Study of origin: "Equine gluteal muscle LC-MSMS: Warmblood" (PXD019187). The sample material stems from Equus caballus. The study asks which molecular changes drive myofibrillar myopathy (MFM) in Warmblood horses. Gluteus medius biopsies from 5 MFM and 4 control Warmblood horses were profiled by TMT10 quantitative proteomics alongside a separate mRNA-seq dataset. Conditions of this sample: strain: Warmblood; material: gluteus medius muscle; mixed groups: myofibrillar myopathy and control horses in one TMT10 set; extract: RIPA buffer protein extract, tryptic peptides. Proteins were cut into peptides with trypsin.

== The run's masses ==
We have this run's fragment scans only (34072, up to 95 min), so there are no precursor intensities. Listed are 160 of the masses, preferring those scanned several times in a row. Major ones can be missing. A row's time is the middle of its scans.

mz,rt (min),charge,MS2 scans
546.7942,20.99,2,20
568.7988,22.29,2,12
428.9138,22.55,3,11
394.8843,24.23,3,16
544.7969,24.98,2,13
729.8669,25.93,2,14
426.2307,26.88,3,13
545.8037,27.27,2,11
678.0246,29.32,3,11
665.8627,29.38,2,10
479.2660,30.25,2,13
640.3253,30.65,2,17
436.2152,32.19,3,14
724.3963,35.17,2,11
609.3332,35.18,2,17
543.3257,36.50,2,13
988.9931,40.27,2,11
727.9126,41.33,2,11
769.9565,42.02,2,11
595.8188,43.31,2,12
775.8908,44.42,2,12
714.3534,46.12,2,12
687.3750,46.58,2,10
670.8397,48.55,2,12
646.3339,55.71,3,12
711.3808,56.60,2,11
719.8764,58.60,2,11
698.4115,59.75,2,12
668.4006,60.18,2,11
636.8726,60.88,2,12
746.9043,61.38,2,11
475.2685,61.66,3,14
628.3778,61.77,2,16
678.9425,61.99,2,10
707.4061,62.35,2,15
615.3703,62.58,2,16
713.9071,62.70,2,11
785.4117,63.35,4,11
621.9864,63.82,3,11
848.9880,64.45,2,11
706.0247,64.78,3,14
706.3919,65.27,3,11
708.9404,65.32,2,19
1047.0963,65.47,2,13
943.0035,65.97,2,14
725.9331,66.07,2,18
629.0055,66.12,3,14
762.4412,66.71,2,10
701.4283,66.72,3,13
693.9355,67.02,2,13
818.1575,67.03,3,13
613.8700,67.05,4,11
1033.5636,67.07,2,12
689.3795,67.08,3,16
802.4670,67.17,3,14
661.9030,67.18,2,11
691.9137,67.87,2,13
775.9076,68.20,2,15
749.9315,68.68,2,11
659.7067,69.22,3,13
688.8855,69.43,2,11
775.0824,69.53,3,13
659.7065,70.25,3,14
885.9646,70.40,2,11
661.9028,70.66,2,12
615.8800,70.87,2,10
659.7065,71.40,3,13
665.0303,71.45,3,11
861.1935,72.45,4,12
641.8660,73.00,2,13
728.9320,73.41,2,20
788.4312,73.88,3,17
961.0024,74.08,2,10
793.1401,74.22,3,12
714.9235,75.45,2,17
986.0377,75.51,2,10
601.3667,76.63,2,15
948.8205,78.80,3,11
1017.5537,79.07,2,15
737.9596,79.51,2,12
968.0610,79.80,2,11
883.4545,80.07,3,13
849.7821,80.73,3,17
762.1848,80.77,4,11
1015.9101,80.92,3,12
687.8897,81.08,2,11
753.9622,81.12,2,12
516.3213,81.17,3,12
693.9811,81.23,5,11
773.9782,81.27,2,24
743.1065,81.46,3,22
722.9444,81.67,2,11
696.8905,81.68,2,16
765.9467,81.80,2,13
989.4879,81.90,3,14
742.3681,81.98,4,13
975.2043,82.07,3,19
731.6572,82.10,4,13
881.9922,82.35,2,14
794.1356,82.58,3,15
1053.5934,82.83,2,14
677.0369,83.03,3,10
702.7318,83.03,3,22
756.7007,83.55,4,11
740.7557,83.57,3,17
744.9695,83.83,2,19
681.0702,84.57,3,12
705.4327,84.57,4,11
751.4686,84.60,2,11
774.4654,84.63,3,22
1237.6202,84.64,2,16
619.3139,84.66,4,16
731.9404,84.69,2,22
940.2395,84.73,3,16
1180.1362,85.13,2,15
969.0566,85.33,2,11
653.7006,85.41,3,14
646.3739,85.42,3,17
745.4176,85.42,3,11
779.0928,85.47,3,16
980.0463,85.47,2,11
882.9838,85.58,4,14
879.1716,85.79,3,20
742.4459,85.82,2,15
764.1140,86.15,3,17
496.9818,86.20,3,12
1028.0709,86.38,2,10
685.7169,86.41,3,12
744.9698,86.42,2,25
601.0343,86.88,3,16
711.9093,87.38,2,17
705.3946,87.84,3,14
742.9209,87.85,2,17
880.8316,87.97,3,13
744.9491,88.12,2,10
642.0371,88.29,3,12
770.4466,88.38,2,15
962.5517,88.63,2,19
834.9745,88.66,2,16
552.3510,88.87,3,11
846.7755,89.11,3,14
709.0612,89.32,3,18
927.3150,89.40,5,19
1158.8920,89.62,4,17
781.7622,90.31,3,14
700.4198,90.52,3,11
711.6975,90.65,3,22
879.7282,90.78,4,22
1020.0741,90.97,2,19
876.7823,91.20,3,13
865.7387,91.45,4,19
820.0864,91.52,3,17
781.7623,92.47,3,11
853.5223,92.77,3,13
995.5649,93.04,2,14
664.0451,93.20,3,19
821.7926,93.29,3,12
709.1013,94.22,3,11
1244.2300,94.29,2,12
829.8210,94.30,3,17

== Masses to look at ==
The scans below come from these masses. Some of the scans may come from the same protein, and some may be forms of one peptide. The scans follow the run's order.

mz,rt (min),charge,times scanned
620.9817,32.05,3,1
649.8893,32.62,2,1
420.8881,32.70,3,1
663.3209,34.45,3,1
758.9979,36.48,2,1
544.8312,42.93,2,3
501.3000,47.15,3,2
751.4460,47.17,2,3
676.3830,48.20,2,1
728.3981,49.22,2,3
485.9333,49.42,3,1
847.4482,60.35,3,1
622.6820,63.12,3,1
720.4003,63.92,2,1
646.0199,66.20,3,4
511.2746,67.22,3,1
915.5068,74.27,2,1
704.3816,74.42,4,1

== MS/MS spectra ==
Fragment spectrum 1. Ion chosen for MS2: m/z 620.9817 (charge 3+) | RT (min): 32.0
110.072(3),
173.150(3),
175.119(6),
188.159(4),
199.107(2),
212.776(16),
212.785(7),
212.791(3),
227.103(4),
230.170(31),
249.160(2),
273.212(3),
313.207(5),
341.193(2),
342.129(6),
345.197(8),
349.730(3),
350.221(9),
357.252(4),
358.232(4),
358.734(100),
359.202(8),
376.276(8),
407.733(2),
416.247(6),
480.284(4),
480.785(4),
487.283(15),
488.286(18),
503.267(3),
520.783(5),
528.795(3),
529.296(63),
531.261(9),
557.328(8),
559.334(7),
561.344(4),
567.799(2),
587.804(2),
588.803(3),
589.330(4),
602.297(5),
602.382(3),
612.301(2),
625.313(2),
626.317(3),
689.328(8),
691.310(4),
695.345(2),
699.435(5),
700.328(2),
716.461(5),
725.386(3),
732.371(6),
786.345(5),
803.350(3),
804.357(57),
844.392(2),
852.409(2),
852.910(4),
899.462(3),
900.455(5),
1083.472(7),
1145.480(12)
Ranked matches: {"[TMT6plex]-DGEASDPEDPSRK[TMT6plex]": "near certain"}
From: Leukotriene A(4) hydrolase (LTA4H, A0A9L0S6L5)
Matched peaks:
110.072(3) ?,
173.150(3) ?,
175.119(6) ?,
188.159(4) ?,
199.107(2) internal PE-CO,
212.776(16) ?,
212.785(7) ?,
212.791(3) ?,
227.103(4) internal PE,
230.170(31) tag ion,
249.160(2) ?,
273.212(3) ?,
313.207(5) ?,
341.193(2) internal PSR,
342.129(6) internal DPE,
345.197(8) b_1,
349.730(3) y_4-H2O^2+,
350.221(9) y_4-NH3^2+,
357.252(4) ?,
358.232(4) ?,
358.734(100) y_4^2+,
359.202(8) ?,
376.276(8) y_1,
407.733(2) y_5-NH3^2+,
416.247(6) y_5^2+,
480.284(4) ?,
480.785(4) ?,
487.283(15) ?,
488.286(18) ?,
503.267(3) a_3,
520.783(5) y_7-NH3^2+,
528.795(3) ?,
529.296(63) y_7^2+,
531.261(9) b_3,
557.328(8) ?,
559.334(7) ?,
561.344(4) ?,
567.799(2) ?,
587.804(2) ?,
588.803(3) ?,
589.330(4) ?,
602.297(5) b_4,
602.382(3) y_3-NH3,
612.301(2) ?,
625.313(2) ?,
626.317(3) ?,
689.328(8) b_5,
691.310(4) ?,
695.345(2) ?,
699.435(5) y_4-NH3,
700.328(2) ?,
716.461(5) y_4,
725.386(3) ?,
732.371(6) ?,
786.345(5) b_6-H2O,
803.350(3) ?,
804.357(57) b_6,
844.392(2) ?,
852.409(2) ?,
852.910(4) ?,
899.462(3) ?,
900.455(5) ?,
1083.472(7) ?,
1145.480(12) b_9

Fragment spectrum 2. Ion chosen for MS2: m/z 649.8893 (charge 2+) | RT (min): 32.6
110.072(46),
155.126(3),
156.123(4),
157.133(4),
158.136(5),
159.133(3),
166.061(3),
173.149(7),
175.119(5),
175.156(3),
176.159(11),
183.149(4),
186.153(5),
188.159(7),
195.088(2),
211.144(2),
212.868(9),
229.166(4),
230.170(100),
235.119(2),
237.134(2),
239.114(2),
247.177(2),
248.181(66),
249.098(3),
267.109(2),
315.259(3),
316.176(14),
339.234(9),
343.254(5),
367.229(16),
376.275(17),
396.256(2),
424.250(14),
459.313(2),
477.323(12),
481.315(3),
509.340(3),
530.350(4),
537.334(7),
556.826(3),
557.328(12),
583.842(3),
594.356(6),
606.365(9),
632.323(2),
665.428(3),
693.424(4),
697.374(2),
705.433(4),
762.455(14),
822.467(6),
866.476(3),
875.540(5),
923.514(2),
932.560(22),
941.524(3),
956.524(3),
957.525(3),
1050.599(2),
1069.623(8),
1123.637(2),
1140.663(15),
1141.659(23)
Ranked matches: {"[TMT6plex]-HGLGVETK[TMT6plex]": "near certain"}
From: Junctophilin (JPH1, A0A9L0SD85)
Matched peaks:
110.072(46) immonium H,
155.126(3) ?,
156.123(4) ?,
157.133(4) ?,
158.136(5) ?,
159.133(3) ?,
166.061(3) ?,
173.149(7) ?,
175.119(5) ?,
175.156(3) ?,
176.159(11) ?,
183.149(4) ?,
186.153(5) ?,
188.159(7) ?,
195.088(2) ?,
211.144(2) ?,
212.868(9) ?,
229.166(4) ?,
230.170(100) tag ion,
235.119(2) ?,
237.134(2) ?,
239.114(2) ?,
247.177(2) ?,
248.181(66) ?,
249.098(3) ?,
267.109(2) ?,
315.259(3) ?,
316.176(14) ?,
339.234(9) a_1,
343.254(5) ?,
367.229(16) b_1,
376.275(17) y_1,
396.256(2) a_2,
424.250(14) b_2,
459.313(2) y_2-H2O,
477.323(12) y_2,
481.315(3) ?,
509.340(3) a_3,
530.350(4) ?,
537.334(7) b_3,
556.826(3) ?,
557.328(12) ?,
583.842(3) ?,
594.356(6) b_4,
606.365(9) y_3,
632.323(2) ?,
665.428(3) a_5,
693.424(4) b_5,
697.374(2) ?,
705.433(4) y_4,
762.455(14) y_5,
822.467(6) b_6,
866.476(3) ?,
875.540(5) y_6,
923.514(2) b_7,
932.560(22) y_7,
941.524(3) ?,
956.524(3) ?,
957.525(3) ?,
1050.599(2) ?,
1069.623(8) ?,
1123.637(2) ?,
1140.663(15) ?,
1141.659(23) ?

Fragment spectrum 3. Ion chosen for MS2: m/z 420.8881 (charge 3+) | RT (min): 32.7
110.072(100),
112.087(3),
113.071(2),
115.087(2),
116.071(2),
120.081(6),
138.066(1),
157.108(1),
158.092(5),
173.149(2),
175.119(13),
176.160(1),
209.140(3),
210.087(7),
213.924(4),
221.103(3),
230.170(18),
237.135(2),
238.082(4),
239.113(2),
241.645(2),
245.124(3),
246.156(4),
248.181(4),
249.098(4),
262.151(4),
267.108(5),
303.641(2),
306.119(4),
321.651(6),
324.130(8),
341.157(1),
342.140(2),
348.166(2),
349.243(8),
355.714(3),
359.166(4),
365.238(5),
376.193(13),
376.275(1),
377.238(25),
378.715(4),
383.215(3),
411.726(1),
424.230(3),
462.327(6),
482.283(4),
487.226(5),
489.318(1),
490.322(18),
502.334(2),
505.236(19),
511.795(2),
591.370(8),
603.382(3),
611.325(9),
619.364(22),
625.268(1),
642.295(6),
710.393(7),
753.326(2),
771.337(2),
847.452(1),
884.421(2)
Ranked matches: {"[TMT6plex]-FLEHENSR": "near certain"}
From: Propionyl-CoA carboxylase alpha chain, mitochondrial (PCCA, F6ZEY5)
Matched peaks:
110.072(100) immonium H,
112.087(3) immonium R-NH3,
113.071(2) ?,
115.087(2) ?,
116.071(2) ?,
120.081(6) immonium F,
138.066(1) ?,
157.108(1) y_1-H2O,
158.092(5) y_1-NH3,
173.149(2) ?,
175.119(13) y_1,
176.160(1) ?,
209.140(3) ?,
210.087(7) ?,
213.924(4) ?,
221.103(3) ?,
230.170(18) tag ion,
237.135(2) ?,
238.082(4) ?,
239.113(2) internal EH-CO,
241.645(2) ?,
245.124(3) y_2-NH3,
246.156(4) ?,
248.181(4) ?,
249.098(4) internal EH-H2O,
262.151(4) y_2,
267.108(5) internal EH,
303.641(2) ?,
306.119(4) ?,
321.651(6) y_5^2+,
324.130(8) ?,
341.157(1) ?,
342.140(2) ?,
348.166(2) ?,
349.243(8) a_1,
355.714(3) ?,
359.166(4) y_3-NH3,
365.238(5) ?,
376.193(13) y_3,
376.275(1) ?,
377.238(25) b_1,
378.715(4) b_4^2+,
383.215(3) ?,
411.726(1) ?,
424.230(3) ?,
462.327(6) a_2,
482.283(4) ?,
487.226(5) y_4-H2O,
489.318(1) ?,
490.322(18) b_2,
502.334(2) ?,
505.236(19) y_4,
511.795(2) ?,
591.370(8) a_3,
603.382(3) ?,
611.325(9) ?,
619.364(22) b_3,
625.268(1) y_5-NH3,
642.295(6) y_5,
710.393(7) ?,
753.326(2) y_6-H2O,
771.337(2) y_6,
847.452(1) ?,
884.421(2) y_7

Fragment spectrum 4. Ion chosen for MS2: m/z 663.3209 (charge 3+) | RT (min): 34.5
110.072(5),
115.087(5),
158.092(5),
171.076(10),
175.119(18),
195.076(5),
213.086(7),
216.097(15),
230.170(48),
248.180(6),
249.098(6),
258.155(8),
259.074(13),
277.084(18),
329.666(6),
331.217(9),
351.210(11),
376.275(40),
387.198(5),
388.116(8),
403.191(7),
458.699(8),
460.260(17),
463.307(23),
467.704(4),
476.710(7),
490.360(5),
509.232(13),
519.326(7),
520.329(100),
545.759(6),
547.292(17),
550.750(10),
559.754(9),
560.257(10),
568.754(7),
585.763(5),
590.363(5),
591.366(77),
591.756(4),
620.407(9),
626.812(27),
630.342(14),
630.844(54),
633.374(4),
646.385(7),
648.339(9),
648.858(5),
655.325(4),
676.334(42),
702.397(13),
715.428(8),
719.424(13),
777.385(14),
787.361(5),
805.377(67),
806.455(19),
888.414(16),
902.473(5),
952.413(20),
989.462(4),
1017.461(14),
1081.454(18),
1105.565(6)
Ranked matches: {"[TMT6plex]-TESEEM[Oxidation]ETSQAGSK[TMT6plex]": "near certain"}
From: Heat shock 70 kDa protein 4 (HSPA4, F6YZJ4)
Matched peaks:
110.072(5) ?,
115.087(5) ?,
158.092(5) ?,
171.076(10) ?,
175.119(18) ?,
195.076(5) ?,
213.086(7) ?,
216.097(15) internal SQ,
230.170(48) tag ion,
248.180(6) ?,
249.098(6) ?,
258.155(8) ?,
259.074(13) internal EM[Oxidation]-H2O,
277.084(18) internal EM[Oxidation],
329.666(6) ?,
331.217(9) b_1,
351.210(11) y_5-H2O^2+,
376.275(40) y_1,
387.198(5) ?,
388.116(8) ?,
403.191(7) ?,
458.699(8) ?,
460.260(17) b_2,
463.307(23) y_2,
467.704(4) ?,
476.710(7) ?,
490.360(5) ?,
509.232(13) ?,
519.326(7) ?,
520.329(100) y_3,
545.759(6) ?,
547.292(17) b_3,
550.750(10) ?,
559.754(9) ?,
560.257(10) ?,
568.754(7) ?,
585.763(5) ?,
590.363(5) ?,
591.366(77) y_4,
591.756(4) ?,
620.407(9) ?,
626.812(27) ?,
630.342(14) ?,
630.844(54) ?,
633.374(4) ?,
646.385(7) ?,
648.339(9) a_4,
648.858(5) ?,
655.325(4) ?,
676.334(42) b_4,
702.397(13) y_5-NH3,
715.428(8) ?,
719.424(13) y_5,
777.385(14) a_5,
787.361(5) b_5-H2O,
805.377(67) b_5,
806.455(19) y_6,
888.414(16) b_6-CH4SO,
902.473(5) ?,
952.413(20) b_6,
989.462(4) ?,
1017.461(14) b_7-CH4SO,
1081.454(18) b_7,
1105.565(6) ?

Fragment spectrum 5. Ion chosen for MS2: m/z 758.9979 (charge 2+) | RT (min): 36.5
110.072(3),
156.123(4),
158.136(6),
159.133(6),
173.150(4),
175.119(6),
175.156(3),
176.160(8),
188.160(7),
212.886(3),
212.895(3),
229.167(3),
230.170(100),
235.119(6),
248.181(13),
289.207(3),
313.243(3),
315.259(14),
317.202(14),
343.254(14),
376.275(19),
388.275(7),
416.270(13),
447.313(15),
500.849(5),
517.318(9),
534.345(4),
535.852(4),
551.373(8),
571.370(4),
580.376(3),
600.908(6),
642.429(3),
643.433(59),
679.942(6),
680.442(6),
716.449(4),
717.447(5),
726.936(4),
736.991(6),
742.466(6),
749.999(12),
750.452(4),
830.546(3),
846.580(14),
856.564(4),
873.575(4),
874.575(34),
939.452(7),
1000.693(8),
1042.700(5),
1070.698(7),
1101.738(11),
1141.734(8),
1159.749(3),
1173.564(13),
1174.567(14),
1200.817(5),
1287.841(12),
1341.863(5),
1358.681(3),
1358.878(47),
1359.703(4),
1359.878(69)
Ranked matches: {"[TMT6plex]-SVTK[TMT6plex]PVAK[TMT6plex]": "near certain"}
From: Junctophilin (JPH1, A0A9L0SD85)
Matched peaks:
110.072(3) ?,
156.123(4) ?,
158.136(6) ?,
159.133(6) ?,
173.150(4) ?,
175.119(6) ?,
175.156(3) ?,
176.160(8) ?,
188.160(7) ?,
212.886(3) ?,
212.895(3) ?,
229.167(3) ?,
230.170(100) tag ion,
235.119(6) ?,
248.181(13) ?,
289.207(3) a_1,
313.243(3) ?,
315.259(14) ?,
317.202(14) b_1,
343.254(14) ?,
376.275(19) y_1,
388.275(7) a_2,
416.270(13) b_2,
447.313(15) y_2,
500.849(5) y_5^2+,
517.318(9) b_3,
534.345(4) ?,
535.852(4) b_6^2+,
551.373(8) y_6^2+,
571.370(4) b_7^2+,
580.376(3) ?,
600.908(6) y_7^2+,
642.429(3) ?,
643.433(59) y_4,
679.942(6) ?,
680.442(6) ?,
716.449(4) ?,
717.447(5) ?,
726.936(4) ?,
736.991(6) ?,
742.466(6) ?,
749.999(12) prec-H2O^2+,
750.452(4) ?,
830.546(3) ?,
846.580(14) a_4,
856.564(4) b_4-H2O,
873.575(4) ?,
874.575(34) b_4,
939.452(7) ?,
1000.693(8) y_5,
1042.700(5) a_6,
1070.698(7) b_6,
1101.738(11) y_6,
1141.734(8) b_7,
1159.749(3) ?,
1173.564(13) ?,
1174.567(14) ?,
1200.817(5) y_7,
1287.841(12) ?,
1341.863(5) ?,
1358.681(3) ?,
1358.878(47) ?,
1359.703(4) ?,
1359.878(69) ?

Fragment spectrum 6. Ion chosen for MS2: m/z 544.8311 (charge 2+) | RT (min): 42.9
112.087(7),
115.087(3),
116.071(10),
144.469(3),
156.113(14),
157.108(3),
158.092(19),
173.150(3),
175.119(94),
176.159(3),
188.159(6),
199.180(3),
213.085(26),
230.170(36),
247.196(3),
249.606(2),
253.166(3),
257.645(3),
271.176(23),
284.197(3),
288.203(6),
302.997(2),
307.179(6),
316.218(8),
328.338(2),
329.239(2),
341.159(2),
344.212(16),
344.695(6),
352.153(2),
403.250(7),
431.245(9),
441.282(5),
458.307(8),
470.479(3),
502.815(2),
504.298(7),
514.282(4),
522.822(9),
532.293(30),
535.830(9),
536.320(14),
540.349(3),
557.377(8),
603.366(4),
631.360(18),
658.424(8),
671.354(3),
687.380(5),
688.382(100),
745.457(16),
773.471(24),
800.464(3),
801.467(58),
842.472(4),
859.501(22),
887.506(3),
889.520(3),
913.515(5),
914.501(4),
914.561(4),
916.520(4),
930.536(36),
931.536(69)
Ranked matches: {"[TMT6plex]-NSTVGLIR": "near certain"}
From: Enoyl-CoA hydratase, mitochondrial (ECHS1, F6QV70)
Matched peaks:
112.087(7) immonium R-NH3,
115.087(3) ?,
116.071(10) ?,
144.469(3) ?,
156.113(14) ?,
157.108(3) y_1-H2O,
158.092(19) y_1-NH3,
173.150(3) ?,
175.119(94) y_1,
176.159(3) ?,
188.159(6) ?,
199.180(3) ?,
213.085(26) ?,
230.170(36) tag ion,
247.196(3) ?,
249.606(2) ?,
253.166(3) ?,
257.645(3) ?,
271.176(23) y_2-NH3,
284.197(3) internal GLI,
288.203(6) y_2,
302.997(2) ?,
307.179(6) ?,
316.218(8) a_1,
328.338(2) ?,
329.239(2) ?,
341.159(2) ?,
344.212(16) b_1,
344.695(6) ?,
352.153(2) ?,
403.250(7) a_2,
431.245(9) b_2,
441.282(5) y_4-NH3,
458.307(8) y_4,
470.479(3) ?,
502.815(2) ?,
504.298(7) a_3,
514.282(4) b_3-H2O,
522.822(9) ?,
532.293(30) b_3,
535.830(9) prec-H2O^2+,
536.320(14) prec-NH3^2+,
540.349(3) y_5-NH3,
557.377(8) y_5,
603.366(4) a_4,
631.360(18) b_4,
658.424(8) y_6,
671.354(3) b_5-NH3,
687.380(5) ?,
688.382(100) b_5,
745.457(16) y_7,
773.471(24) a_6,
800.464(3) ?,
801.467(58) b_6,
842.472(4) ?,
859.501(22) ?,
887.506(3) ?,
889.520(3) ?,
913.515(5) ?,
914.501(4) ?,
914.561(4) ?,
916.520(4) ?,
930.536(36) ?,
931.536(69) ?

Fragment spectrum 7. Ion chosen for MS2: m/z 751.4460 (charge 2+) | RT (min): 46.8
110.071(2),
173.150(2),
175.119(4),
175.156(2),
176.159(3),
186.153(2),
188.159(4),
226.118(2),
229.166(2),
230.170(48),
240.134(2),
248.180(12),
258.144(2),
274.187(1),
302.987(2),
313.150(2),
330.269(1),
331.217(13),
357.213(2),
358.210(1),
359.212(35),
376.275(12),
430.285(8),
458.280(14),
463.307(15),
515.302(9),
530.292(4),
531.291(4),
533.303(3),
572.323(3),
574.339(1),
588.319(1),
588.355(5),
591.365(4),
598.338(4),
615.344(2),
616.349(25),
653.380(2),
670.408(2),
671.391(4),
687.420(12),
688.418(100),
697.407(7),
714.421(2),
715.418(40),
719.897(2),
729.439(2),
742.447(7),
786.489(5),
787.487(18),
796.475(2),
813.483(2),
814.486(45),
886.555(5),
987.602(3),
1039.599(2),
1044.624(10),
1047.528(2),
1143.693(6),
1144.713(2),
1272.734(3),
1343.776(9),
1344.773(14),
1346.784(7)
Ranked matches: {"[TMT6plex]-EVGTVVPQSK[TMT6plex]": "near certain"}
From: Junctophilin (JPH1, A0A9L0SD85)
Matched peaks:
110.071(2) ?,
173.150(2) ?,
175.119(4) ?,
175.156(2) ?,
176.159(3) ?,
186.153(2) ?,
188.159(4) ?,
226.118(2) internal PQ,
229.166(2) ?,
230.170(48) tag ion,
240.134(2) internal VGT-H2O,
248.180(12) ?,
258.144(2) internal VGT,
274.187(1) ?,
302.987(2) ?,
313.150(2) internal PQS,
330.269(1) ?,
331.217(13) a_1,
357.213(2) internal VGTV,
358.210(1) ?,
359.212(35) b_1,
376.275(12) y_1,
430.285(8) a_2,
458.280(14) b_2,
463.307(15) y_2,
515.302(9) b_3,
530.292(4) ?,
531.291(4) ?,
533.303(3) ?,
572.323(3) ?,
574.339(1) y_3-NH3,
588.319(1) ?,
588.355(5) a_4,
591.365(4) y_3,
598.338(4) b_4-H2O,
615.344(2) ?,
616.349(25) b_4,
653.380(2) ?,
670.408(2) y_4-H2O,
671.391(4) y_4-NH3,
687.420(12) a_5,
688.418(100) y_4,
697.407(7) b_5-H2O,
714.421(2) ?,
715.418(40) b_5,
719.897(2) ?,
729.439(2) ?,
742.447(7) prec-H2O^2+,
786.489(5) a_6,
787.487(18) y_5,
796.475(2) b_6-H2O,
813.483(2) ?,
814.486(45) b_6,
886.555(5) y_6,
987.602(3) y_7,
1039.599(2) b_8,
1044.624(10) y_8,
1047.528(2) ?,
1143.693(6) y_9,
1144.713(2) ?,
1272.734(3) ?,
1343.776(9) ?,
1344.773(14) ?,
1346.784(7) ?

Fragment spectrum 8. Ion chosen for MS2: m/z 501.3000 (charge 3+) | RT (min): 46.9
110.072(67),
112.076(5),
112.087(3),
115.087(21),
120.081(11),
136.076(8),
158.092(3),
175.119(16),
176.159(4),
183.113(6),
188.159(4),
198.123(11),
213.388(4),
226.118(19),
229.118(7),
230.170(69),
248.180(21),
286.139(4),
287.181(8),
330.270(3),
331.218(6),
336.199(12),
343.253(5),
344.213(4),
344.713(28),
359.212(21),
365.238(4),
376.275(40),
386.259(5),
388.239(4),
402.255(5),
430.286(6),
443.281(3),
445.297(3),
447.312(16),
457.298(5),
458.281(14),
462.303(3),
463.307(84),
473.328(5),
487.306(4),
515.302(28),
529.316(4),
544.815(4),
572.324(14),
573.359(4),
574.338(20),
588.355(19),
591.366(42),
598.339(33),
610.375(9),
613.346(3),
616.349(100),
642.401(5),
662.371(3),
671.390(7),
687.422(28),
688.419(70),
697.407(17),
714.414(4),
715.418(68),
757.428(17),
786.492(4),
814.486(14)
Same neutral mass as scan 7, at another charge and at about the same time. The peaks in common include scan 7's b_3, b_4, b_5, b_6, y_1, y_2, y_3 and y_4.
Ranked matches: {"[TMT6plex]-EVGTVVPQSK[TMT6plex]": "near certain"}
From: Junctophilin (JPH1, A0A9L0SD85)
Matched peaks:
110.072(67) ?,
112.076(5) ?,
112.087(3) ?,
115.087(21) ?,
120.081(11) ?,
136.076(8) ?,
158.092(3) ?,
175.119(16) ?,
176.159(4) ?,
183.113(6) ?,
188.159(4) ?,
198.123(11) internal PQ-CO,
213.388(4) ?,
226.118(19) internal PQ,
229.118(7) ?,
230.170(69) tag ion,
248.180(21) ?,
286.139(4) ?,
287.181(8) y_3-H2O^2+,
330.270(3) ?,
331.218(6) a_1,
336.199(12) y_4-NH3^2+,
343.253(5) ?,
344.213(4) ?,
344.713(28) y_4^2+,
359.212(21) b_1,
365.238(4) ?,
376.275(40) y_1,
386.259(5) ?,
388.239(4) ?,
402.255(5) ?,
430.286(6) a_2,
443.281(3) ?,
445.297(3) y_2-H2O,
447.312(16) ?,
457.298(5) ?,
458.281(14) b_2,
462.303(3) ?,
463.307(84) y_2,
473.328(5) ?,
487.306(4) a_3,
515.302(28) b_3,
529.316(4) ?,
544.815(4) ?,
572.324(14) ?,
573.359(4) y_3-H2O,
574.338(20) y_3-NH3,
588.355(19) a_4,
591.366(42) y_3,
598.339(33) b_4-H2O,
610.375(9) ?,
613.346(3) ?,
616.349(100) b_4,
642.401(5) ?,
662.371(3) ?,
671.390(7) y_4-NH3,
687.422(28) a_5,
688.419(70) y_4,
697.407(17) b_5-H2O,
714.414(4) ?,
715.418(68) b_5,
757.428(17) ?,
786.492(4) a_6,
814.486(14) b_6

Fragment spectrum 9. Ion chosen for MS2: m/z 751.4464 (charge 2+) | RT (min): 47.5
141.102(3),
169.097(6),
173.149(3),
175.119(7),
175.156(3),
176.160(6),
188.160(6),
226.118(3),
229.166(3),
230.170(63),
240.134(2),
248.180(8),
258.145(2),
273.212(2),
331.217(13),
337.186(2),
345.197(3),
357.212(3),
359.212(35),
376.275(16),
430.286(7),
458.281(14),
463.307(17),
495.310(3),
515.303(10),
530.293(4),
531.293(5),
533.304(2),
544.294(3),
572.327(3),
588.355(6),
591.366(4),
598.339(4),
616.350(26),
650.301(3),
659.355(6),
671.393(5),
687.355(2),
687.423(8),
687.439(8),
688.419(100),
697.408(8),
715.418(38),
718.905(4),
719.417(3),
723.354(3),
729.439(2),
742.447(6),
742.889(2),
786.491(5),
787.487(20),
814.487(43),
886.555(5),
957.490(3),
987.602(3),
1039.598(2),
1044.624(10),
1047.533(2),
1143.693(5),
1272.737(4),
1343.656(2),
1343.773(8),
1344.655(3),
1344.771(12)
The same neutral mass as scan 8, in a different charge state. The peaks in common include scan 8's b_3, b_4, b_5, b_6, y_1, y_2, y_3 and y_4.
Ranked matches: {"[TMT6plex]-EVGTVVPQSK[TMT6plex]": "near certain"}
From: Junctophilin (JPH1, A0A9L0SD85)
Matched peaks:
141.102(3) ?,
169.097(6) ?,
173.149(3) ?,
175.119(7) ?,
175.156(3) ?,
176.160(6) ?,
188.160(6) ?,
226.118(3) internal PQ,
229.166(3) ?,
230.170(63) tag ion,
240.134(2) internal VGT-H2O,
248.180(8) ?,
258.145(2) internal VGT,
273.212(2) ?,
331.217(13) a_1,
337.186(2) ?,
345.197(3) ?,
357.212(3) internal VGTV,
359.212(35) b_1,
376.275(16) y_1,
430.286(7) a_2,
458.281(14) b_2,
463.307(17) y_2,
495.310(3) ?,
515.303(10) b_3,
530.293(4) ?,
531.293(5) ?,
533.304(2) ?,
544.294(3) ?,
572.327(3) ?,
588.355(6) a_4,
591.366(4) y_3,
598.339(4) b_4-H2O,
616.350(26) b_4,
650.301(3) ?,
659.355(6) ?,
671.393(5) y_4-NH3,
687.355(2) ?,
687.423(8) a_5,
687.439(8) ?,
688.419(100) y_4,
697.408(8) b_5-H2O,
715.418(38) b_5,
718.905(4) ?,
719.417(3) ?,
723.354(3) ?,
729.439(2) ?,
742.447(6) prec-H2O^2+,
742.889(2) ?,
786.491(5) a_6,
787.487(20) y_5,
814.487(43) b_6,
886.555(5) y_6,
957.490(3) ?,
987.602(3) y_7,
1039.598(2) b_8,
1044.624(10) y_8,
1047.533(2) ?,
1143.693(5) y_9,
1272.737(4) ?,
1343.656(2) ?,
1343.773(8) ?,
1344.655(3) ?,
1344.771(12) ?

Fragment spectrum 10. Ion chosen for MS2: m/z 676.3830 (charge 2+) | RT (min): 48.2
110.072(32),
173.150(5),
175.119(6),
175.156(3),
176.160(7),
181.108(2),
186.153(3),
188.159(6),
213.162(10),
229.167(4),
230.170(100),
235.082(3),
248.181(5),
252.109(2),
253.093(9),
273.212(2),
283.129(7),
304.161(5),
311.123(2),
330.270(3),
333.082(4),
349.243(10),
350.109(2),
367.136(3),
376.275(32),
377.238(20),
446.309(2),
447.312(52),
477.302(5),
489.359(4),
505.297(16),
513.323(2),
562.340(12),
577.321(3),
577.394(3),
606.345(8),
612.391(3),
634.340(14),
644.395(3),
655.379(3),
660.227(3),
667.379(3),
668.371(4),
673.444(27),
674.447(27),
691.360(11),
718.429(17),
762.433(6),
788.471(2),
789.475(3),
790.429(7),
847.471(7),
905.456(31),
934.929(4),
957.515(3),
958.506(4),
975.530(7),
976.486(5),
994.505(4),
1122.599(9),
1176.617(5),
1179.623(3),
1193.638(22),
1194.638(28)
Ranked matches: {"[TMT6plex]-FQEGVDAK[TMT6plex]": "near certain"}
From: Junctophilin (JPH1, A0A9L0SD85)
Matched peaks:
110.072(32) ?,
173.150(5) ?,
175.119(6) ?,
175.156(3) ?,
176.160(7) ?,
181.108(2) ?,
186.153(3) ?,
188.159(6) ?,
213.162(10) ?,
229.167(4) ?,
230.170(100) tag ion,
235.082(3) ?,
248.181(5) ?,
252.109(2) ?,
253.093(9) ?,
273.212(2) ?,
283.129(7) ?,
304.161(5) ?,
311.123(2) ?,
330.270(3) ?,
333.082(4) ?,
349.243(10) a_1,
350.109(2) ?,
367.136(3) ?,
376.275(32) y_1,
377.238(20) b_1,
446.309(2) ?,
447.312(52) y_2,
477.302(5) a_2,
489.359(4) ?,
505.297(16) b_2,
513.323(2) ?,
562.340(12) y_3,
577.321(3) ?,
577.394(3) ?,
606.345(8) a_3,
612.391(3) ?,
634.340(14) b_3,
644.395(3) ?,
655.379(3) ?,
660.227(3) ?,
667.379(3) prec-H2O^2+,
668.371(4) ?,
673.444(27) ?,
674.447(27) ?,
691.360(11) b_4,
718.429(17) y_5,
762.433(6) a_5,
788.471(2) ?,
789.475(3) ?,
790.429(7) b_5,
847.471(7) y_6,
905.456(31) b_6,
934.929(4) ?,
957.515(3) y_7-H2O,
958.506(4) y_7-NH3,
975.530(7) y_7,
976.486(5) b_7,
994.505(4) ?,
1122.599(9) ?,
1176.617(5) ?,
1179.623(3) ?,
1193.638(22) ?,
1194.638(28) ?

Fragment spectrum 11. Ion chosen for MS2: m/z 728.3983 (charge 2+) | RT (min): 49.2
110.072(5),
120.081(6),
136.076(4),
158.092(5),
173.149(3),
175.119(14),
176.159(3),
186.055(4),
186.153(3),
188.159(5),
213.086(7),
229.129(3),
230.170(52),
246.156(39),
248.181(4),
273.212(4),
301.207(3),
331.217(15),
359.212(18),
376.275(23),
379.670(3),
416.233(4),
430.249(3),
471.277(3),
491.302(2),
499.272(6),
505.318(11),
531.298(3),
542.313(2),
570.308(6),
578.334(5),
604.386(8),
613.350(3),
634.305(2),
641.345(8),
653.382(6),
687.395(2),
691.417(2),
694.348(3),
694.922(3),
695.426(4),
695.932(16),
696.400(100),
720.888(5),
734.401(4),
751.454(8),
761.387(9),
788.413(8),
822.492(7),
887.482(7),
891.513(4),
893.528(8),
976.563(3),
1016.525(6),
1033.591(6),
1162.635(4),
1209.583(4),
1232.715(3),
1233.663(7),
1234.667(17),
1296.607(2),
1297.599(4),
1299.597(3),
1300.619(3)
Ranked matches: {"[TMT6plex]-EGM[Oxidation]AAFVEK[TMT6plex]": "near certain"}
From: Enoyl-CoA hydratase, mitochondrial (ECHS1, F6QV70)
Matched peaks:
110.072(5) ?,
120.081(6) immonium F,
136.076(4) ?,
158.092(5) ?,
173.149(3) ?,
175.119(14) ?,
176.159(3) ?,
186.055(4) ?,
186.153(3) ?,
188.159(5) ?,
213.086(7) ?,
229.129(3) ?,
230.170(52) tag ion,
246.156(39) ?,
248.181(4) ?,
273.212(4) ?,
301.207(3) ?,
331.217(15) a_1,
359.212(18) b_1,
376.275(23) y_1,
379.670(3) ?,
416.233(4) b_2,
430.249(3) ?,
471.277(3) ?,
491.302(2) ?,
499.272(6) b_3-CH4SO,
505.318(11) y_2,
531.298(3) ?,
542.313(2) ?,
570.308(6) b_4-CH4SO,
578.334(5) ?,
604.386(8) y_3,
613.350(3) ?,
634.305(2) b_4,
641.345(8) b_5-CH4SO,
653.382(6) ?,
687.395(2) ?,
691.417(2) ?,
694.348(3) ?,
694.922(3) ?,
695.426(4) ?,
695.932(16) ?,
696.400(100) prec-CH4SO^2+,
720.888(5) ?,
734.401(4) ?,
751.454(8) y_4,
761.387(9) ?,
788.413(8) b_6-CH4SO,
822.492(7) y_5,
887.482(7) b_7-CH4SO,
891.513(4) ?,
893.528(8) y_6,
976.563(3) y_7-CH4SO,
1016.525(6) b_8-CH4SO,
1033.591(6) y_8-CH4SO,
1162.635(4) ?,
1209.583(4) ?,
1232.715(3) ?,
1233.663(7) ?,
1234.667(17) ?,
1296.607(2) ?,
1297.599(4) ?,
1299.597(3) ?,
1300.619(3) ?

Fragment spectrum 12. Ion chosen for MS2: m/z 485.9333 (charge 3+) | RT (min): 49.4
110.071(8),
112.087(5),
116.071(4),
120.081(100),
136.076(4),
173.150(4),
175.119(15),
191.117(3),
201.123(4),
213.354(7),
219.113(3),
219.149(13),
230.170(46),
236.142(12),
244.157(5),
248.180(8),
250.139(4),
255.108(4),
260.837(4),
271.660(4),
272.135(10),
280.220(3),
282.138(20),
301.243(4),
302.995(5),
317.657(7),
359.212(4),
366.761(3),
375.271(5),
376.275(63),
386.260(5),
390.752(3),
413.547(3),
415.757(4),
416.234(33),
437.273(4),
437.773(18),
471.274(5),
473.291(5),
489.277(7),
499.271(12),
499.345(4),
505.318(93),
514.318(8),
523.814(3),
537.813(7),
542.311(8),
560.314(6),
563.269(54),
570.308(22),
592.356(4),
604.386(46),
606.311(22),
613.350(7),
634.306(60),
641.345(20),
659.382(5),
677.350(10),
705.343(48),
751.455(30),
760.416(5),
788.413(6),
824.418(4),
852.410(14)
Same neutral mass as scan 11, in a different charge state and at about the same time. Shared peaks include that scan's b_1, b_2, b_4, y_1, y_2, y_3 and y_4.
Ranked matches: {"[TMT6plex]-EGM[Oxidation]AAFVEK[TMT6plex]": "near certain"}
From: Enoyl-CoA hydratase, mitochondrial (ECHS1, F6QV70)
Matched peaks:
110.071(8) ?,
112.087(5) ?,
116.071(4) ?,
120.081(100) immonium F,
136.076(4) ?,
173.150(4) ?,
175.119(15) ?,
191.117(3) internal AF-CO,
201.123(4) ?,
213.354(7) ?,
219.113(3) internal AF,
219.149(13) ?,
230.170(46) tag ion,
236.142(12) ?,
244.157(5) y_2-H2O^2+,
248.180(8) ?,
250.139(4) ?,
255.108(4) ?,
260.837(4) ?,
271.660(4) ?,
272.135(10) ?,
280.220(3) ?,
282.138(20) ?,
301.243(4) ?,
302.995(5) ?,
317.657(7) ?,
359.212(4) b_1,
366.761(3) ?,
375.271(5) ?,
376.275(63) y_1,
386.260(5) ?,
390.752(3) ?,
413.547(3) ?,
415.757(4) ?,
416.234(33) b_2,
437.273(4) ?,
437.773(18) ?,
471.274(5) ?,
473.291(5) ?,
489.277(7) ?,
499.271(12) b_3-CH4SO,
499.345(4) ?,
505.318(93) y_2,
514.318(8) ?,
523.814(3) ?,
537.813(7) ?,
542.311(8) ?,
560.314(6) ?,
563.269(54) b_3,
570.308(22) b_4-CH4SO,
592.356(4) ?,
604.386(46) y_3,
606.311(22) a_4,
613.350(7) ?,
634.306(60) b_4,
641.345(20) b_5-CH4SO,
659.382(5) ?,
677.350(10) a_5,
705.343(48) b_5,
751.455(30) y_4,
760.416(5) ?,
788.413(6) b_6-CH4SO,
824.418(4) a_6,
852.410(14) b_6

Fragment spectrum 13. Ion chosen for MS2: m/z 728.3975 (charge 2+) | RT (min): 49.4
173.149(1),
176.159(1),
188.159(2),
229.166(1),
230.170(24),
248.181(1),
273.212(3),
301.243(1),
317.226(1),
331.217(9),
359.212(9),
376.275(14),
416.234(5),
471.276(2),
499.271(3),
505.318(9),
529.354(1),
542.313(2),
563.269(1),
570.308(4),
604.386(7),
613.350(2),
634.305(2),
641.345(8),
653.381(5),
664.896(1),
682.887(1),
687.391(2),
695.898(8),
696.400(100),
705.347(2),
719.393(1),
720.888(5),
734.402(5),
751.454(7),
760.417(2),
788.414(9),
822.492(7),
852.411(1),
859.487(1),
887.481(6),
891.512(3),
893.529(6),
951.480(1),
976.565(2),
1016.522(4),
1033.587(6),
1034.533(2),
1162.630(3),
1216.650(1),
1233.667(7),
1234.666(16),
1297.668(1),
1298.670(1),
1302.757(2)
Same precursor as scan 11 and at about the same time. Shared peaks include that scan's b_2, b_4, y_1, y_2, y_3, y_4, y_5 and y_6.
Ranked matches: {"[TMT6plex]-EGM[Oxidation]AAFVEK[TMT6plex]": "near certain"}
From: Enoyl-CoA hydratase, mitochondrial (ECHS1, F6QV70)
Matched peaks:
173.149(1) ?,
176.159(1) ?,
188.159(2) ?,
229.166(1) ?,
230.170(24) tag ion,
248.181(1) ?,
273.212(3) ?,
301.243(1) ?,
317.226(1) ?,
331.217(9) a_1,
359.212(9) b_1,
376.275(14) y_1,
416.234(5) b_2,
471.276(2) ?,
499.271(3) b_3-CH4SO,
505.318(9) y_2,
529.354(1) ?,
542.313(2) ?,
563.269(1) b_3,
570.308(4) b_4-CH4SO,
604.386(7) y_3,
613.350(2) ?,
634.305(2) b_4,
641.345(8) b_5-CH4SO,
653.381(5) ?,
664.896(1) ?,
682.887(1) ?,
687.391(2) ?,
695.898(8) ?,
696.400(100) prec-CH4SO^2+,
705.347(2) b_5,
719.393(1) prec-H2O^2+,
720.888(5) ?,
734.402(5) ?,
751.454(7) y_4,
760.417(2) ?,
788.414(9) b_6-CH4SO,
822.492(7) y_5,
852.411(1) b_6,
859.487(1) ?,
887.481(6) b_7-CH4SO,
891.512(3) ?,
893.529(6) y_6,
951.480(1) b_7,
976.565(2) y_7-CH4SO,
1016.522(4) b_8-CH4SO,
1033.587(6) y_8-CH4SO,
1034.533(2) ?,
1162.630(3) ?,
1216.650(1) ?,
1233.667(7) ?,
1234.666(16) ?,
1297.668(1) ?,
1298.670(1) ?,
1302.757(2) ?

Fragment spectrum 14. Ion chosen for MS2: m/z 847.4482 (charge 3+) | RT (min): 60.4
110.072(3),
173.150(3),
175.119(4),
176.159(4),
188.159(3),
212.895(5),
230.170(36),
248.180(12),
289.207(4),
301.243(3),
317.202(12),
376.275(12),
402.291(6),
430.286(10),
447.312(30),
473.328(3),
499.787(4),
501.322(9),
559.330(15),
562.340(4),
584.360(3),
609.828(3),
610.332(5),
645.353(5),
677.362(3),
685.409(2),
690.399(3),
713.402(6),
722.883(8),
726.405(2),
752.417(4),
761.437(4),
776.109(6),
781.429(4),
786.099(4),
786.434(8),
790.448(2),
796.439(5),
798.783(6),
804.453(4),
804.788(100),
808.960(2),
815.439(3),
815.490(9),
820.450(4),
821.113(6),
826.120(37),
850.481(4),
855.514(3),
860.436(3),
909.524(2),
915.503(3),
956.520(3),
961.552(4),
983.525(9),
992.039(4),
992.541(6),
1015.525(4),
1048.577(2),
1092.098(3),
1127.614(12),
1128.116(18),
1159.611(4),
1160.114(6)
Ranked matches: {"[TMT6plex]-SLAM[Oxidation]EM[Oxidation]ILTGDRISAQDAK[TMT6plex]": "near certain"}
From: Enoyl-CoA hydratase, mitochondrial (ECHS1, F6QV70)
Matched peaks:
110.072(3) ?,
173.150(3) ?,
175.119(4) ?,
176.159(4) ?,
188.159(3) ?,
212.895(5) ?,
230.170(36) tag ion,
248.180(12) ?,
289.207(4) a_1,
301.243(3) ?,
317.202(12) b_1,
376.275(12) y_1,
402.291(6) a_2,
430.286(10) b_2,
447.312(30) y_2,
473.328(3) a_3,
499.787(4) ?,
501.322(9) b_3,
559.330(15) y_8^2+,
562.340(4) y_3,
584.360(3) b_4-CH4SO,
609.828(3) ?,
610.332(5) ?,
645.353(5) y_10^2+,
677.362(3) ?,
685.409(2) ?,
690.399(3) y_4,
713.402(6) b_5-CH4SO,
722.883(8) ?,
726.405(2) ?,
752.417(4) y_12^2+,
761.437(4) y_5,
776.109(6) ?,
781.429(4) ?,
786.099(4) ?,
786.434(8) ?,
790.448(2) ?,
796.439(5) ?,
798.783(6) ?,
804.453(4) ?,
804.788(100) ?,
808.960(2) y_13^2+,
815.439(3) ?,
815.490(9) ?,
820.450(4) ?,
821.113(6) ?,
826.120(37) prec-CH4SO^3+,
850.481(4) ?,
855.514(3) ?,
860.436(3) b_6-CH4SO,
909.524(2) ?,
915.503(3) ?,
956.520(3) ?,
961.552(4) y_7,
983.525(9) ?,
992.039(4) ?,
992.541(6) ?,
1015.525(4) ?,
1048.577(2) ?,
1092.098(3) ?,
1127.614(12) ?,
1128.116(18) ?,
1159.611(4) ?,
1160.114(6) ?

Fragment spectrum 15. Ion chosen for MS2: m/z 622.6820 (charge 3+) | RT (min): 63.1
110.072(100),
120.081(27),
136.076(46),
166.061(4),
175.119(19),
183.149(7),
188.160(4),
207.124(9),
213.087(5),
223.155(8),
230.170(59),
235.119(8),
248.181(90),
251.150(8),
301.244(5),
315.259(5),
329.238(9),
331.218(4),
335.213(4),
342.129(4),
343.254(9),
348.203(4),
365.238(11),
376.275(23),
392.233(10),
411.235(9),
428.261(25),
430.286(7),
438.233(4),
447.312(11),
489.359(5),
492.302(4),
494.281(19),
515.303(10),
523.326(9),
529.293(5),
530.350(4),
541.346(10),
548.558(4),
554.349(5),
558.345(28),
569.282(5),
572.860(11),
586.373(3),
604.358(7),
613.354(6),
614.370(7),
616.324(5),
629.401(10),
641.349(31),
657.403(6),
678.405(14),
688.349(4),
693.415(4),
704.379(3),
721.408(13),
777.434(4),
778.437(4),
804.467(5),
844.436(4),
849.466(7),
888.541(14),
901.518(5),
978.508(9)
Ranked matches: {"[TMT6plex]-LSQYQEPIHLPGVR": "near certain"}
From: Propionyl-CoA carboxylase alpha chain, mitochondrial (PCCA, F6ZEY5)
Matched peaks:
110.072(100) immonium H,
120.081(27) ?,
136.076(46) immonium Y,
166.061(4) ?,
175.119(19) y_1,
183.149(7) ?,
188.160(4) ?,
207.124(9) ?,
213.087(5) ?,
223.155(8) ?,
230.170(59) tag ion,
235.119(8) ?,
248.181(90) ?,
251.150(8) ?,
301.244(5) ?,
315.259(5) a_1,
329.238(9) ?,
331.218(4) ?,
335.213(4) ?,
342.129(4) ?,
343.254(9) b_1,
348.203(4) internal PIH,
365.238(11) ?,
376.275(23) ?,
392.233(10) ?,
411.235(9) y_4-NH3,
428.261(25) y_4,
430.286(7) b_2,
438.233(4) ?,
447.312(11) ?,
489.359(5) ?,
492.302(4) ?,
494.281(19) ?,
515.303(10) ?,
523.326(9) ?,
529.293(5) ?,
530.350(4) a_3,
541.346(10) y_5,
548.558(4) ?,
554.349(5) ?,
558.345(28) b_3,
569.282(5) ?,
572.860(11) ?,
586.373(3) ?,
604.358(7) ?,
613.354(6) ?,
614.370(7) ?,
616.324(5) ?,
629.401(10) ?,
641.349(31) ?,
657.403(6) ?,
678.405(14) y_6,
688.349(4) ?,
693.415(4) a_4,
704.379(3) b_4-NH3,
721.408(13) b_4,
777.434(4) ?,
778.437(4) ?,
804.467(5) ?,
844.436(4) ?,
849.466(7) b_5,
888.541(14) y_8,
901.518(5) ?,
978.508(9) b_6
Probable second peptide in the scan: [TMT6plex]-LGDVYVNDAFGTAHR (3+), giving b_3 515.30, b_4 614.37, y_6 688.35, b_5 777.43

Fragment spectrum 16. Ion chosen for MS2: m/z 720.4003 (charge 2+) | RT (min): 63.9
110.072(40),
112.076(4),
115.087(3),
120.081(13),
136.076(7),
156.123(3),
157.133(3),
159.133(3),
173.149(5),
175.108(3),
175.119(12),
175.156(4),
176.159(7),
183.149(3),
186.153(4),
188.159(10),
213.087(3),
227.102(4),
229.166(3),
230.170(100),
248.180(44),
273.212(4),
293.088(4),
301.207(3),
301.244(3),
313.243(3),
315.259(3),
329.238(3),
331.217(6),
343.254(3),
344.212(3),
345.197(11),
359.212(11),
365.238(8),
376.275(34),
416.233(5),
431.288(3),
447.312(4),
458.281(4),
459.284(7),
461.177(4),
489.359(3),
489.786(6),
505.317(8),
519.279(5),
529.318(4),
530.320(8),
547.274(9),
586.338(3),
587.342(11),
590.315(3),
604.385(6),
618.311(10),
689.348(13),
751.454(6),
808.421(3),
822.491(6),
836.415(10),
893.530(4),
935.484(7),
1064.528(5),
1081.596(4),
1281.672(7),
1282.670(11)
Compared with scan 12, the neutral mass is about 15.99 Da lighter. Recurring here: that scan's b_1, b_2, y_1, y_2, y_3 and y_4. Moved by the same mass: scan 12's b_3 to 547.27, b_4 to 618.31, b_5 to 689.35, b_6 to 836.42.
Ranked matches: {"[TMT6plex]-EGMAAFVEK[TMT6plex]": "near certain"}
From: Enoyl-CoA hydratase, mitochondrial (ECHS1, F6QV70)
Matched peaks:
110.072(40) ?,
112.076(4) ?,
115.087(3) ?,
120.081(13) immonium F,
136.076(7) ?,
156.123(3) ?,
157.133(3) ?,
159.133(3) ?,
173.149(5) ?,
175.108(3) ?,
175.119(12) ?,
175.156(4) ?,
176.159(7) ?,
183.149(3) ?,
186.153(4) ?,
188.159(10) ?,
213.087(3) ?,
227.102(4) ?,
229.166(3) ?,
230.170(100) tag ion,
248.180(44) ?,
273.212(4) ?,
293.088(4) ?,
301.207(3) ?,
301.244(3) ?,
313.243(3) ?,
315.259(3) ?,
329.238(3) ?,
331.217(6) a_1,
343.254(3) ?,
344.212(3) ?,
345.197(11) ?,
359.212(11) b_1,
365.238(8) ?,
376.275(34) y_1,
416.233(5) b_2,
431.288(3) ?,
447.312(4) ?,
458.281(4) ?,
459.284(7) ?,
461.177(4) ?,
489.359(3) ?,
489.786(6) ?,
505.317(8) y_2,
519.279(5) a_3,
529.318(4) ?,
530.320(8) ?,
547.274(9) b_3,
586.338(3) ?,
587.342(11) ?,
590.315(3) a_4,
604.385(6) y_3,
618.311(10) b_4,
689.348(13) b_5,
751.454(6) y_4,
808.421(3) a_6,
822.491(6) y_5,
836.415(10) b_6,
893.530(4) y_6,
935.484(7) b_7,
1064.528(5) b_8,
1081.596(4) y_8,
1281.672(7) ?,
1282.670(11) ?

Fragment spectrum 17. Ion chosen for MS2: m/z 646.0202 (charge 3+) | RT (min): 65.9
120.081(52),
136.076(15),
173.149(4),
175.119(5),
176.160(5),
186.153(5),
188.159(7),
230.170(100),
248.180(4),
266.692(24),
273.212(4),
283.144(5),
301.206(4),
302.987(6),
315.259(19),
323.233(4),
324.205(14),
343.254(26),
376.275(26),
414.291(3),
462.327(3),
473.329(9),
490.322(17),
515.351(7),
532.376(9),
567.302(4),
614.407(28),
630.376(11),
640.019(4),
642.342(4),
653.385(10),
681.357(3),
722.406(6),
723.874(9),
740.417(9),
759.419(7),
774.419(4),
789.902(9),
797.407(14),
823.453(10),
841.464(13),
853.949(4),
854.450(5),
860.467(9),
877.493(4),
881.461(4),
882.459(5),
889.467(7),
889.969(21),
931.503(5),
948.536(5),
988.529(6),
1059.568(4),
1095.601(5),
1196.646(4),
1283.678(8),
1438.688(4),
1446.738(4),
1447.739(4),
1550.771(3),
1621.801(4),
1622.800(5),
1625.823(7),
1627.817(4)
Ranked matches: {"[TMT6plex]-LFYSTFATEDRK[TMT6plex]": "near certain"}
From: Enoyl-CoA hydratase, mitochondrial (ECHS1, F6QV70)
Matched peaks:
120.081(52) immonium F,
136.076(15) immonium Y,
173.149(4) ?,
175.119(5) ?,
176.160(5) ?,
186.153(5) ?,
188.159(7) ?,
230.170(100) tag ion,
248.180(4) ?,
266.692(24) y_2^2+,
273.212(4) ?,
283.144(5) ?,
301.206(4) ?,
302.987(6) ?,
315.259(19) a_1,
323.233(4) ?,
324.205(14) y_3^2+,
343.254(26) b_1,
376.275(26) y_1,
414.291(3) ?,
462.327(3) a_2,
473.329(9) ?,
490.322(17) b_2,
515.351(7) y_2-NH3,
532.376(9) y_2,
567.302(4) ?,
614.407(28) ?,
630.376(11) y_3-NH3,
640.019(4) prec-H2O^3+,
642.342(4) y_9^2+,
653.385(10) b_3,
681.357(3) ?,
722.406(6) b_4-H2O,
723.874(9) y_10^2+,
740.417(9) b_4,
759.419(7) y_4-NH3,
774.419(4) ?,
789.902(9) ?,
797.407(14) y_11^2+,
823.453(10) b_5-H2O,
841.464(13) b_5,
853.949(4) ?,
854.450(5) ?,
860.467(9) y_5-NH3,
877.493(4) y_5,
881.461(4) ?,
882.459(5) ?,
889.467(7) ?,
889.969(21) ?,
931.503(5) y_6-NH3,
948.536(5) y_6,
988.529(6) b_6,
1059.568(4) b_7,
1095.601(5) y_7,
1196.646(4) y_8,
1283.678(8) y_9,
1438.688(4) ?,
1446.738(4) y_10,
1447.739(4) y_10 iso1,
1550.771(3) ?,
1621.801(4) ?,
1622.800(5) ?,
1625.823(7) ?,
1627.817(4) ?

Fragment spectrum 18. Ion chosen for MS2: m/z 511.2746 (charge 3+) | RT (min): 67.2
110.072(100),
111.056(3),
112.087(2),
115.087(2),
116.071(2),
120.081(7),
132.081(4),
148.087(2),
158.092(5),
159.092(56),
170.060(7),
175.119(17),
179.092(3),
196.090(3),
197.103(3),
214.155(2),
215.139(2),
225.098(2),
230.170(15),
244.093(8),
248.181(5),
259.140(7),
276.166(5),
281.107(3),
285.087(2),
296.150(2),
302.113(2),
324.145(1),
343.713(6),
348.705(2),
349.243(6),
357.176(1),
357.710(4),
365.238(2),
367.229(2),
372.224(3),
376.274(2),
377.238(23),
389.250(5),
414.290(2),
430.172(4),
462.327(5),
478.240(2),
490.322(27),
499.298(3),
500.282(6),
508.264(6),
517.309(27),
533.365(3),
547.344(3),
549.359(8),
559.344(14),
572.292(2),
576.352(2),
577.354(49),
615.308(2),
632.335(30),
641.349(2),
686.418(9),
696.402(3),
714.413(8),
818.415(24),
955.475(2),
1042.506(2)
Ranked matches: {"[TMT6plex]-FLSHWDQLTR": "near certain"}
From: Enoyl-CoA hydratase, mitochondrial (ECHS1, F6QV70)
Matched peaks:
110.072(100) immonium H,
111.056(3) ?,
112.087(2) immonium R-NH3,
115.087(2) ?,
116.071(2) ?,
120.081(7) immonium F,
132.081(4) ?,
148.087(2) ?,
158.092(5) y_1-NH3,
159.092(56) immonium W,
170.060(7) ?,
175.119(17) y_1,
179.092(3) ?,
196.090(3) ?,
197.103(3) internal SH-CO,
214.155(2) ?,
215.139(2) internal LT,
225.098(2) internal SH,
230.170(15) tag ion,
244.093(8) internal DQ,
248.181(5) ?,
259.140(7) y_2-NH3,
276.166(5) y_2,
281.107(3) ?,
285.087(2) ?,
296.150(2) internal HW-CO,
302.113(2) internal WD,
324.145(1) internal HW,
343.713(6) ?,
348.705(2) b_4-H2O^2+,
349.243(6) a_1,
357.176(1) internal DQL,
357.710(4) b_4^2+,
365.238(2) ?,
367.229(2) ?,
372.224(3) y_3-NH3,
376.274(2) ?,
377.238(23) b_1,
389.250(5) y_3,
414.290(2) ?,
430.172(4) internal WDQ,
462.327(5) a_2,
478.240(2) y_7^2+,
490.322(27) b_2,
499.298(3) y_4-H2O,
500.282(6) y_4-NH3,
508.264(6) b_6^2+,
517.309(27) y_4,
533.365(3) ?,
547.344(3) ?,
549.359(8) a_3,
559.344(14) b_3-H2O,
572.292(2) b_7^2+,
576.352(2) ?,
577.354(49) b_3,
615.308(2) y_5-NH3,
632.335(30) y_5,
641.349(2) ?,
686.418(9) a_4,
696.402(3) b_4-H2O,
714.413(8) b_4,
818.415(24) y_6,
955.475(2) y_7,
1042.506(2) y_8

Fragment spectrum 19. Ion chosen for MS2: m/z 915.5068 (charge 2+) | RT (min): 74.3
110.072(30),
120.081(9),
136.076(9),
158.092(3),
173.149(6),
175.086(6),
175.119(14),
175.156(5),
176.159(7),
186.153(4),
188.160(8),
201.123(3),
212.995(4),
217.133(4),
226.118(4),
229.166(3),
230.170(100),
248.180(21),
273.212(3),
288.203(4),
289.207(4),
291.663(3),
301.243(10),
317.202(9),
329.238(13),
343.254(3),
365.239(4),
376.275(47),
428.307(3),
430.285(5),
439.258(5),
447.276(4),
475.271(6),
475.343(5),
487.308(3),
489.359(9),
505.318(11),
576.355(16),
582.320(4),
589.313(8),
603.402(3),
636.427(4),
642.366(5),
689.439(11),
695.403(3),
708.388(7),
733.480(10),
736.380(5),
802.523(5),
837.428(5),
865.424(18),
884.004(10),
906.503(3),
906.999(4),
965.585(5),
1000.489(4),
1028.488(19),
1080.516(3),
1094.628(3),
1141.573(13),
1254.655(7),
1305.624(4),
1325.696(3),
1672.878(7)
Ranked matches: {"[TMT6plex]-SGTNFEYIIAEK[TMT6plex]": "very likely"}
From: a variant or close relative of Enoyl-CoA hydratase, mitochondrial (ECHS1, F6QV70)
Matched peaks:
110.072(30) ?,
120.081(9) immonium F,
136.076(9) immonium Y,
158.092(3) ?,
173.149(6) ?,
175.086(6) ?,
175.119(14) ?,
175.156(5) ?,
176.159(7) ?,
186.153(4) ?,
188.160(8) ?,
201.123(3) ?,
212.995(4) ?,
217.133(4) ?,
226.118(4) ?,
229.166(3) ?,
230.170(100) tag ion,
248.180(21) ?,
273.212(3) ?,
288.203(4) ?,
289.207(4) a_1,
291.663(3) ?,
301.243(10) ?,
317.202(9) b_1,
329.238(13) ?,
343.254(3) ?,
365.239(4) ?,
376.275(47) y_1,
428.307(3) ?,
430.285(5) ?,
439.258(5) ?,
447.276(4) a_3,
475.271(6) b_3,
475.343(5) ?,
487.308(3) y_2-H2O,
489.359(9) ?,
505.318(11) y_2,
576.355(16) y_3,
582.320(4) ?,
589.313(8) b_4,
603.402(3) ?,
636.427(4) ?,
642.366(5) ?,
689.439(11) y_4,
695.403(3) ?,
708.388(7) a_5,
733.480(10) ?,
736.380(5) b_5,
802.523(5) y_5,
837.428(5) a_6,
865.424(18) b_6,
884.004(10) ?,
906.503(3) prec-H2O^2+,
906.999(4) prec-NH3^2+,
965.585(5) y_6,
1000.489(4) a_7,
1028.488(19) b_7,
1080.516(3) ?,
1094.628(3) y_7,
1141.573(13) b_8,
1254.655(7) b_9,
1305.624(4) ?,
1325.696(3) b_10,
1672.878(7) ?

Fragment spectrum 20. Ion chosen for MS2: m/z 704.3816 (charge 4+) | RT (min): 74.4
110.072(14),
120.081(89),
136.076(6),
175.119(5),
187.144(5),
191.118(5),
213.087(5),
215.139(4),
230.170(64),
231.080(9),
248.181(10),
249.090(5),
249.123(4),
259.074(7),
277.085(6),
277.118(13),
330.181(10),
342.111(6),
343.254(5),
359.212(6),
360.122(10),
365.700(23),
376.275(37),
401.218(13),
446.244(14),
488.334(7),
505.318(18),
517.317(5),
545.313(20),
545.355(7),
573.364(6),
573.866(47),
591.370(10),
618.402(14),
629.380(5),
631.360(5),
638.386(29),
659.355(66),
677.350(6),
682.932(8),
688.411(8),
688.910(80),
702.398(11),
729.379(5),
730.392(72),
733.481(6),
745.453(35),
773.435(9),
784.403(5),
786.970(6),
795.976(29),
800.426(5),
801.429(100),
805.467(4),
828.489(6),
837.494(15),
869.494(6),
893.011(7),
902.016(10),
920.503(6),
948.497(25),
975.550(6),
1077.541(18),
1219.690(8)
Ranked matches: {"[TMT6plex]-ESVNAAFEM[Oxidation]TLTEGNK[TMT6plex]LEK[TMT6plex]": "near certain"}
From: Enoyl-CoA hydratase, mitochondrial (ECHS1, F6QV70)
Matched peaks:
110.072(14) ?,
120.081(89) immonium F,
136.076(6) ?,
175.119(5) ?,
187.144(5) internal TL-CO,
191.118(5) ?,
213.087(5) ?,
215.139(4) internal TL,
230.170(64) tag ion,
231.080(9) internal M[Oxidation]T-H2O,
248.181(10) ?,
249.090(5) internal M[Oxidation]T,
249.123(4) internal FE-CO,
259.074(7) internal EM[Oxidation]-H2O,
277.085(6) internal EM[Oxidation],
277.118(13) internal FE,
330.181(10) ?,
342.111(6) ?,
343.254(5) ?,
359.212(6) b_1,
360.122(10) ?,
365.700(23) ?,
376.275(37) y_1,
401.218(13) ?,
446.244(14) b_2,
488.334(7) y_4^2+,
505.318(18) y_2,
517.317(5) a_3,
545.313(20) b_3,
545.355(7) y_5^2+,
573.364(6) ?,
573.866(47) y_6^2+,
591.370(10) ?,
618.402(14) y_3,
629.380(5) y_7-H2O^2+,
631.360(5) a_4,
638.386(29) y_7^2+,
659.355(66) b_4,
677.350(6) ?,
682.932(8) ?,
688.411(8) ?,
688.910(80) y_8^2+,
702.398(11) a_5,
729.379(5) ?,
730.392(72) b_5,
733.481(6) ?,
745.453(35) y_9^2+,
773.435(9) a_6,
784.403(5) b_6-NH3,
786.970(6) y_10-H2O^2+,
795.976(29) y_10^2+,
800.426(5) ?,
801.429(100) b_6,
805.467(4) ?,
828.489(6) ?,
837.494(15) y_11-CH4SO^2+,
869.494(6) y_11^2+,
893.011(7) ?,
902.016(10) ?,
920.503(6) a_7,
948.497(25) b_7,
975.550(6) ?,
1077.541(18) b_8,
1219.690(8) ?

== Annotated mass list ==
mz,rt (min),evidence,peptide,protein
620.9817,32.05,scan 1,[TMT6plex]-DGEASDPEDPSRK[TMT6plex],LTA4H
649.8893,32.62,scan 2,[TMT6plex]-HGLGVETK[TMT6plex],JPH1
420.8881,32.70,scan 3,[TMT6plex]-FLEHENSR,PCCA
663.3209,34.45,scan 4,[TMT6plex]-TESEEM[Oxidation]ETSQAGSK[TMT6plex],HSPA4
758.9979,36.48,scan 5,[TMT6plex]-SVTK[TMT6plex]PVAK[TMT6plex],JPH1
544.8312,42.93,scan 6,[TMT6plex]-NSTVGLIR,ECHS1
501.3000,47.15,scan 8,[TMT6plex]-EVGTVVPQSK[TMT6plex],JPH1
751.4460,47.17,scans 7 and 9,[TMT6plex]-EVGTVVPQSK[TMT6plex],JPH1
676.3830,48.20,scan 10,[TMT6plex]-FQEGVDAK[TMT6plex],JPH1
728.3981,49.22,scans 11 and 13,[TMT6plex]-EGM[Oxidation]AAFVEK[TMT6plex],ECHS1
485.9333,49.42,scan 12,[TMT6plex]-EGM[Oxidation]AAFVEK[TMT6plex],ECHS1
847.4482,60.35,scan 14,[TMT6plex]-SLAM[Oxidation]EM[Oxidation]ILTGDRISAQDAK[TMT6plex],ECHS1
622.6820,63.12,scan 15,[TMT6plex]-LSQYQEPIHLPGVR,PCCA
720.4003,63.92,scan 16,[TMT6plex]-EGMAAFVEK[TMT6plex],ECHS1
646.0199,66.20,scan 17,[TMT6plex]-LFYSTFATEDRK[TMT6plex],ECHS1
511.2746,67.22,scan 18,[TMT6plex]-FLSHWDQLTR,ECHS1
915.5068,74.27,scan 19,[TMT6plex]-SGTNFEYIIAEK[TMT6plex],a variant or close relative of ECHS1
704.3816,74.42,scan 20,[TMT6plex]-ESVNAAFEM[Oxidation]TLTEGNK[TMT6plex]LEK[TMT6plex],ECHS1

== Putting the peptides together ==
- Scans 2, 5, 7, 8, 9 and 10: 4 peptides of Junctophilin (JPH1, A0A9L0SD85). These scans cover residues 70-77, 428-435, 523-532 and 595-602 of its 662 residues.
- Scans 3 and 15: 2 peptides of Propionyl-CoA carboxylase alpha chain, mitochondrial (PCCA, F6ZEY5). These scans cover residues 417-430 and 543-550 of its 780 residues.
- Scans 6, 11, 12, 13, 14, 16, 17, 18, 19 and 20: 7 peptides of Enoyl-CoA hydratase, mitochondrial (ECHS1, F6QV70) or of its close relatives.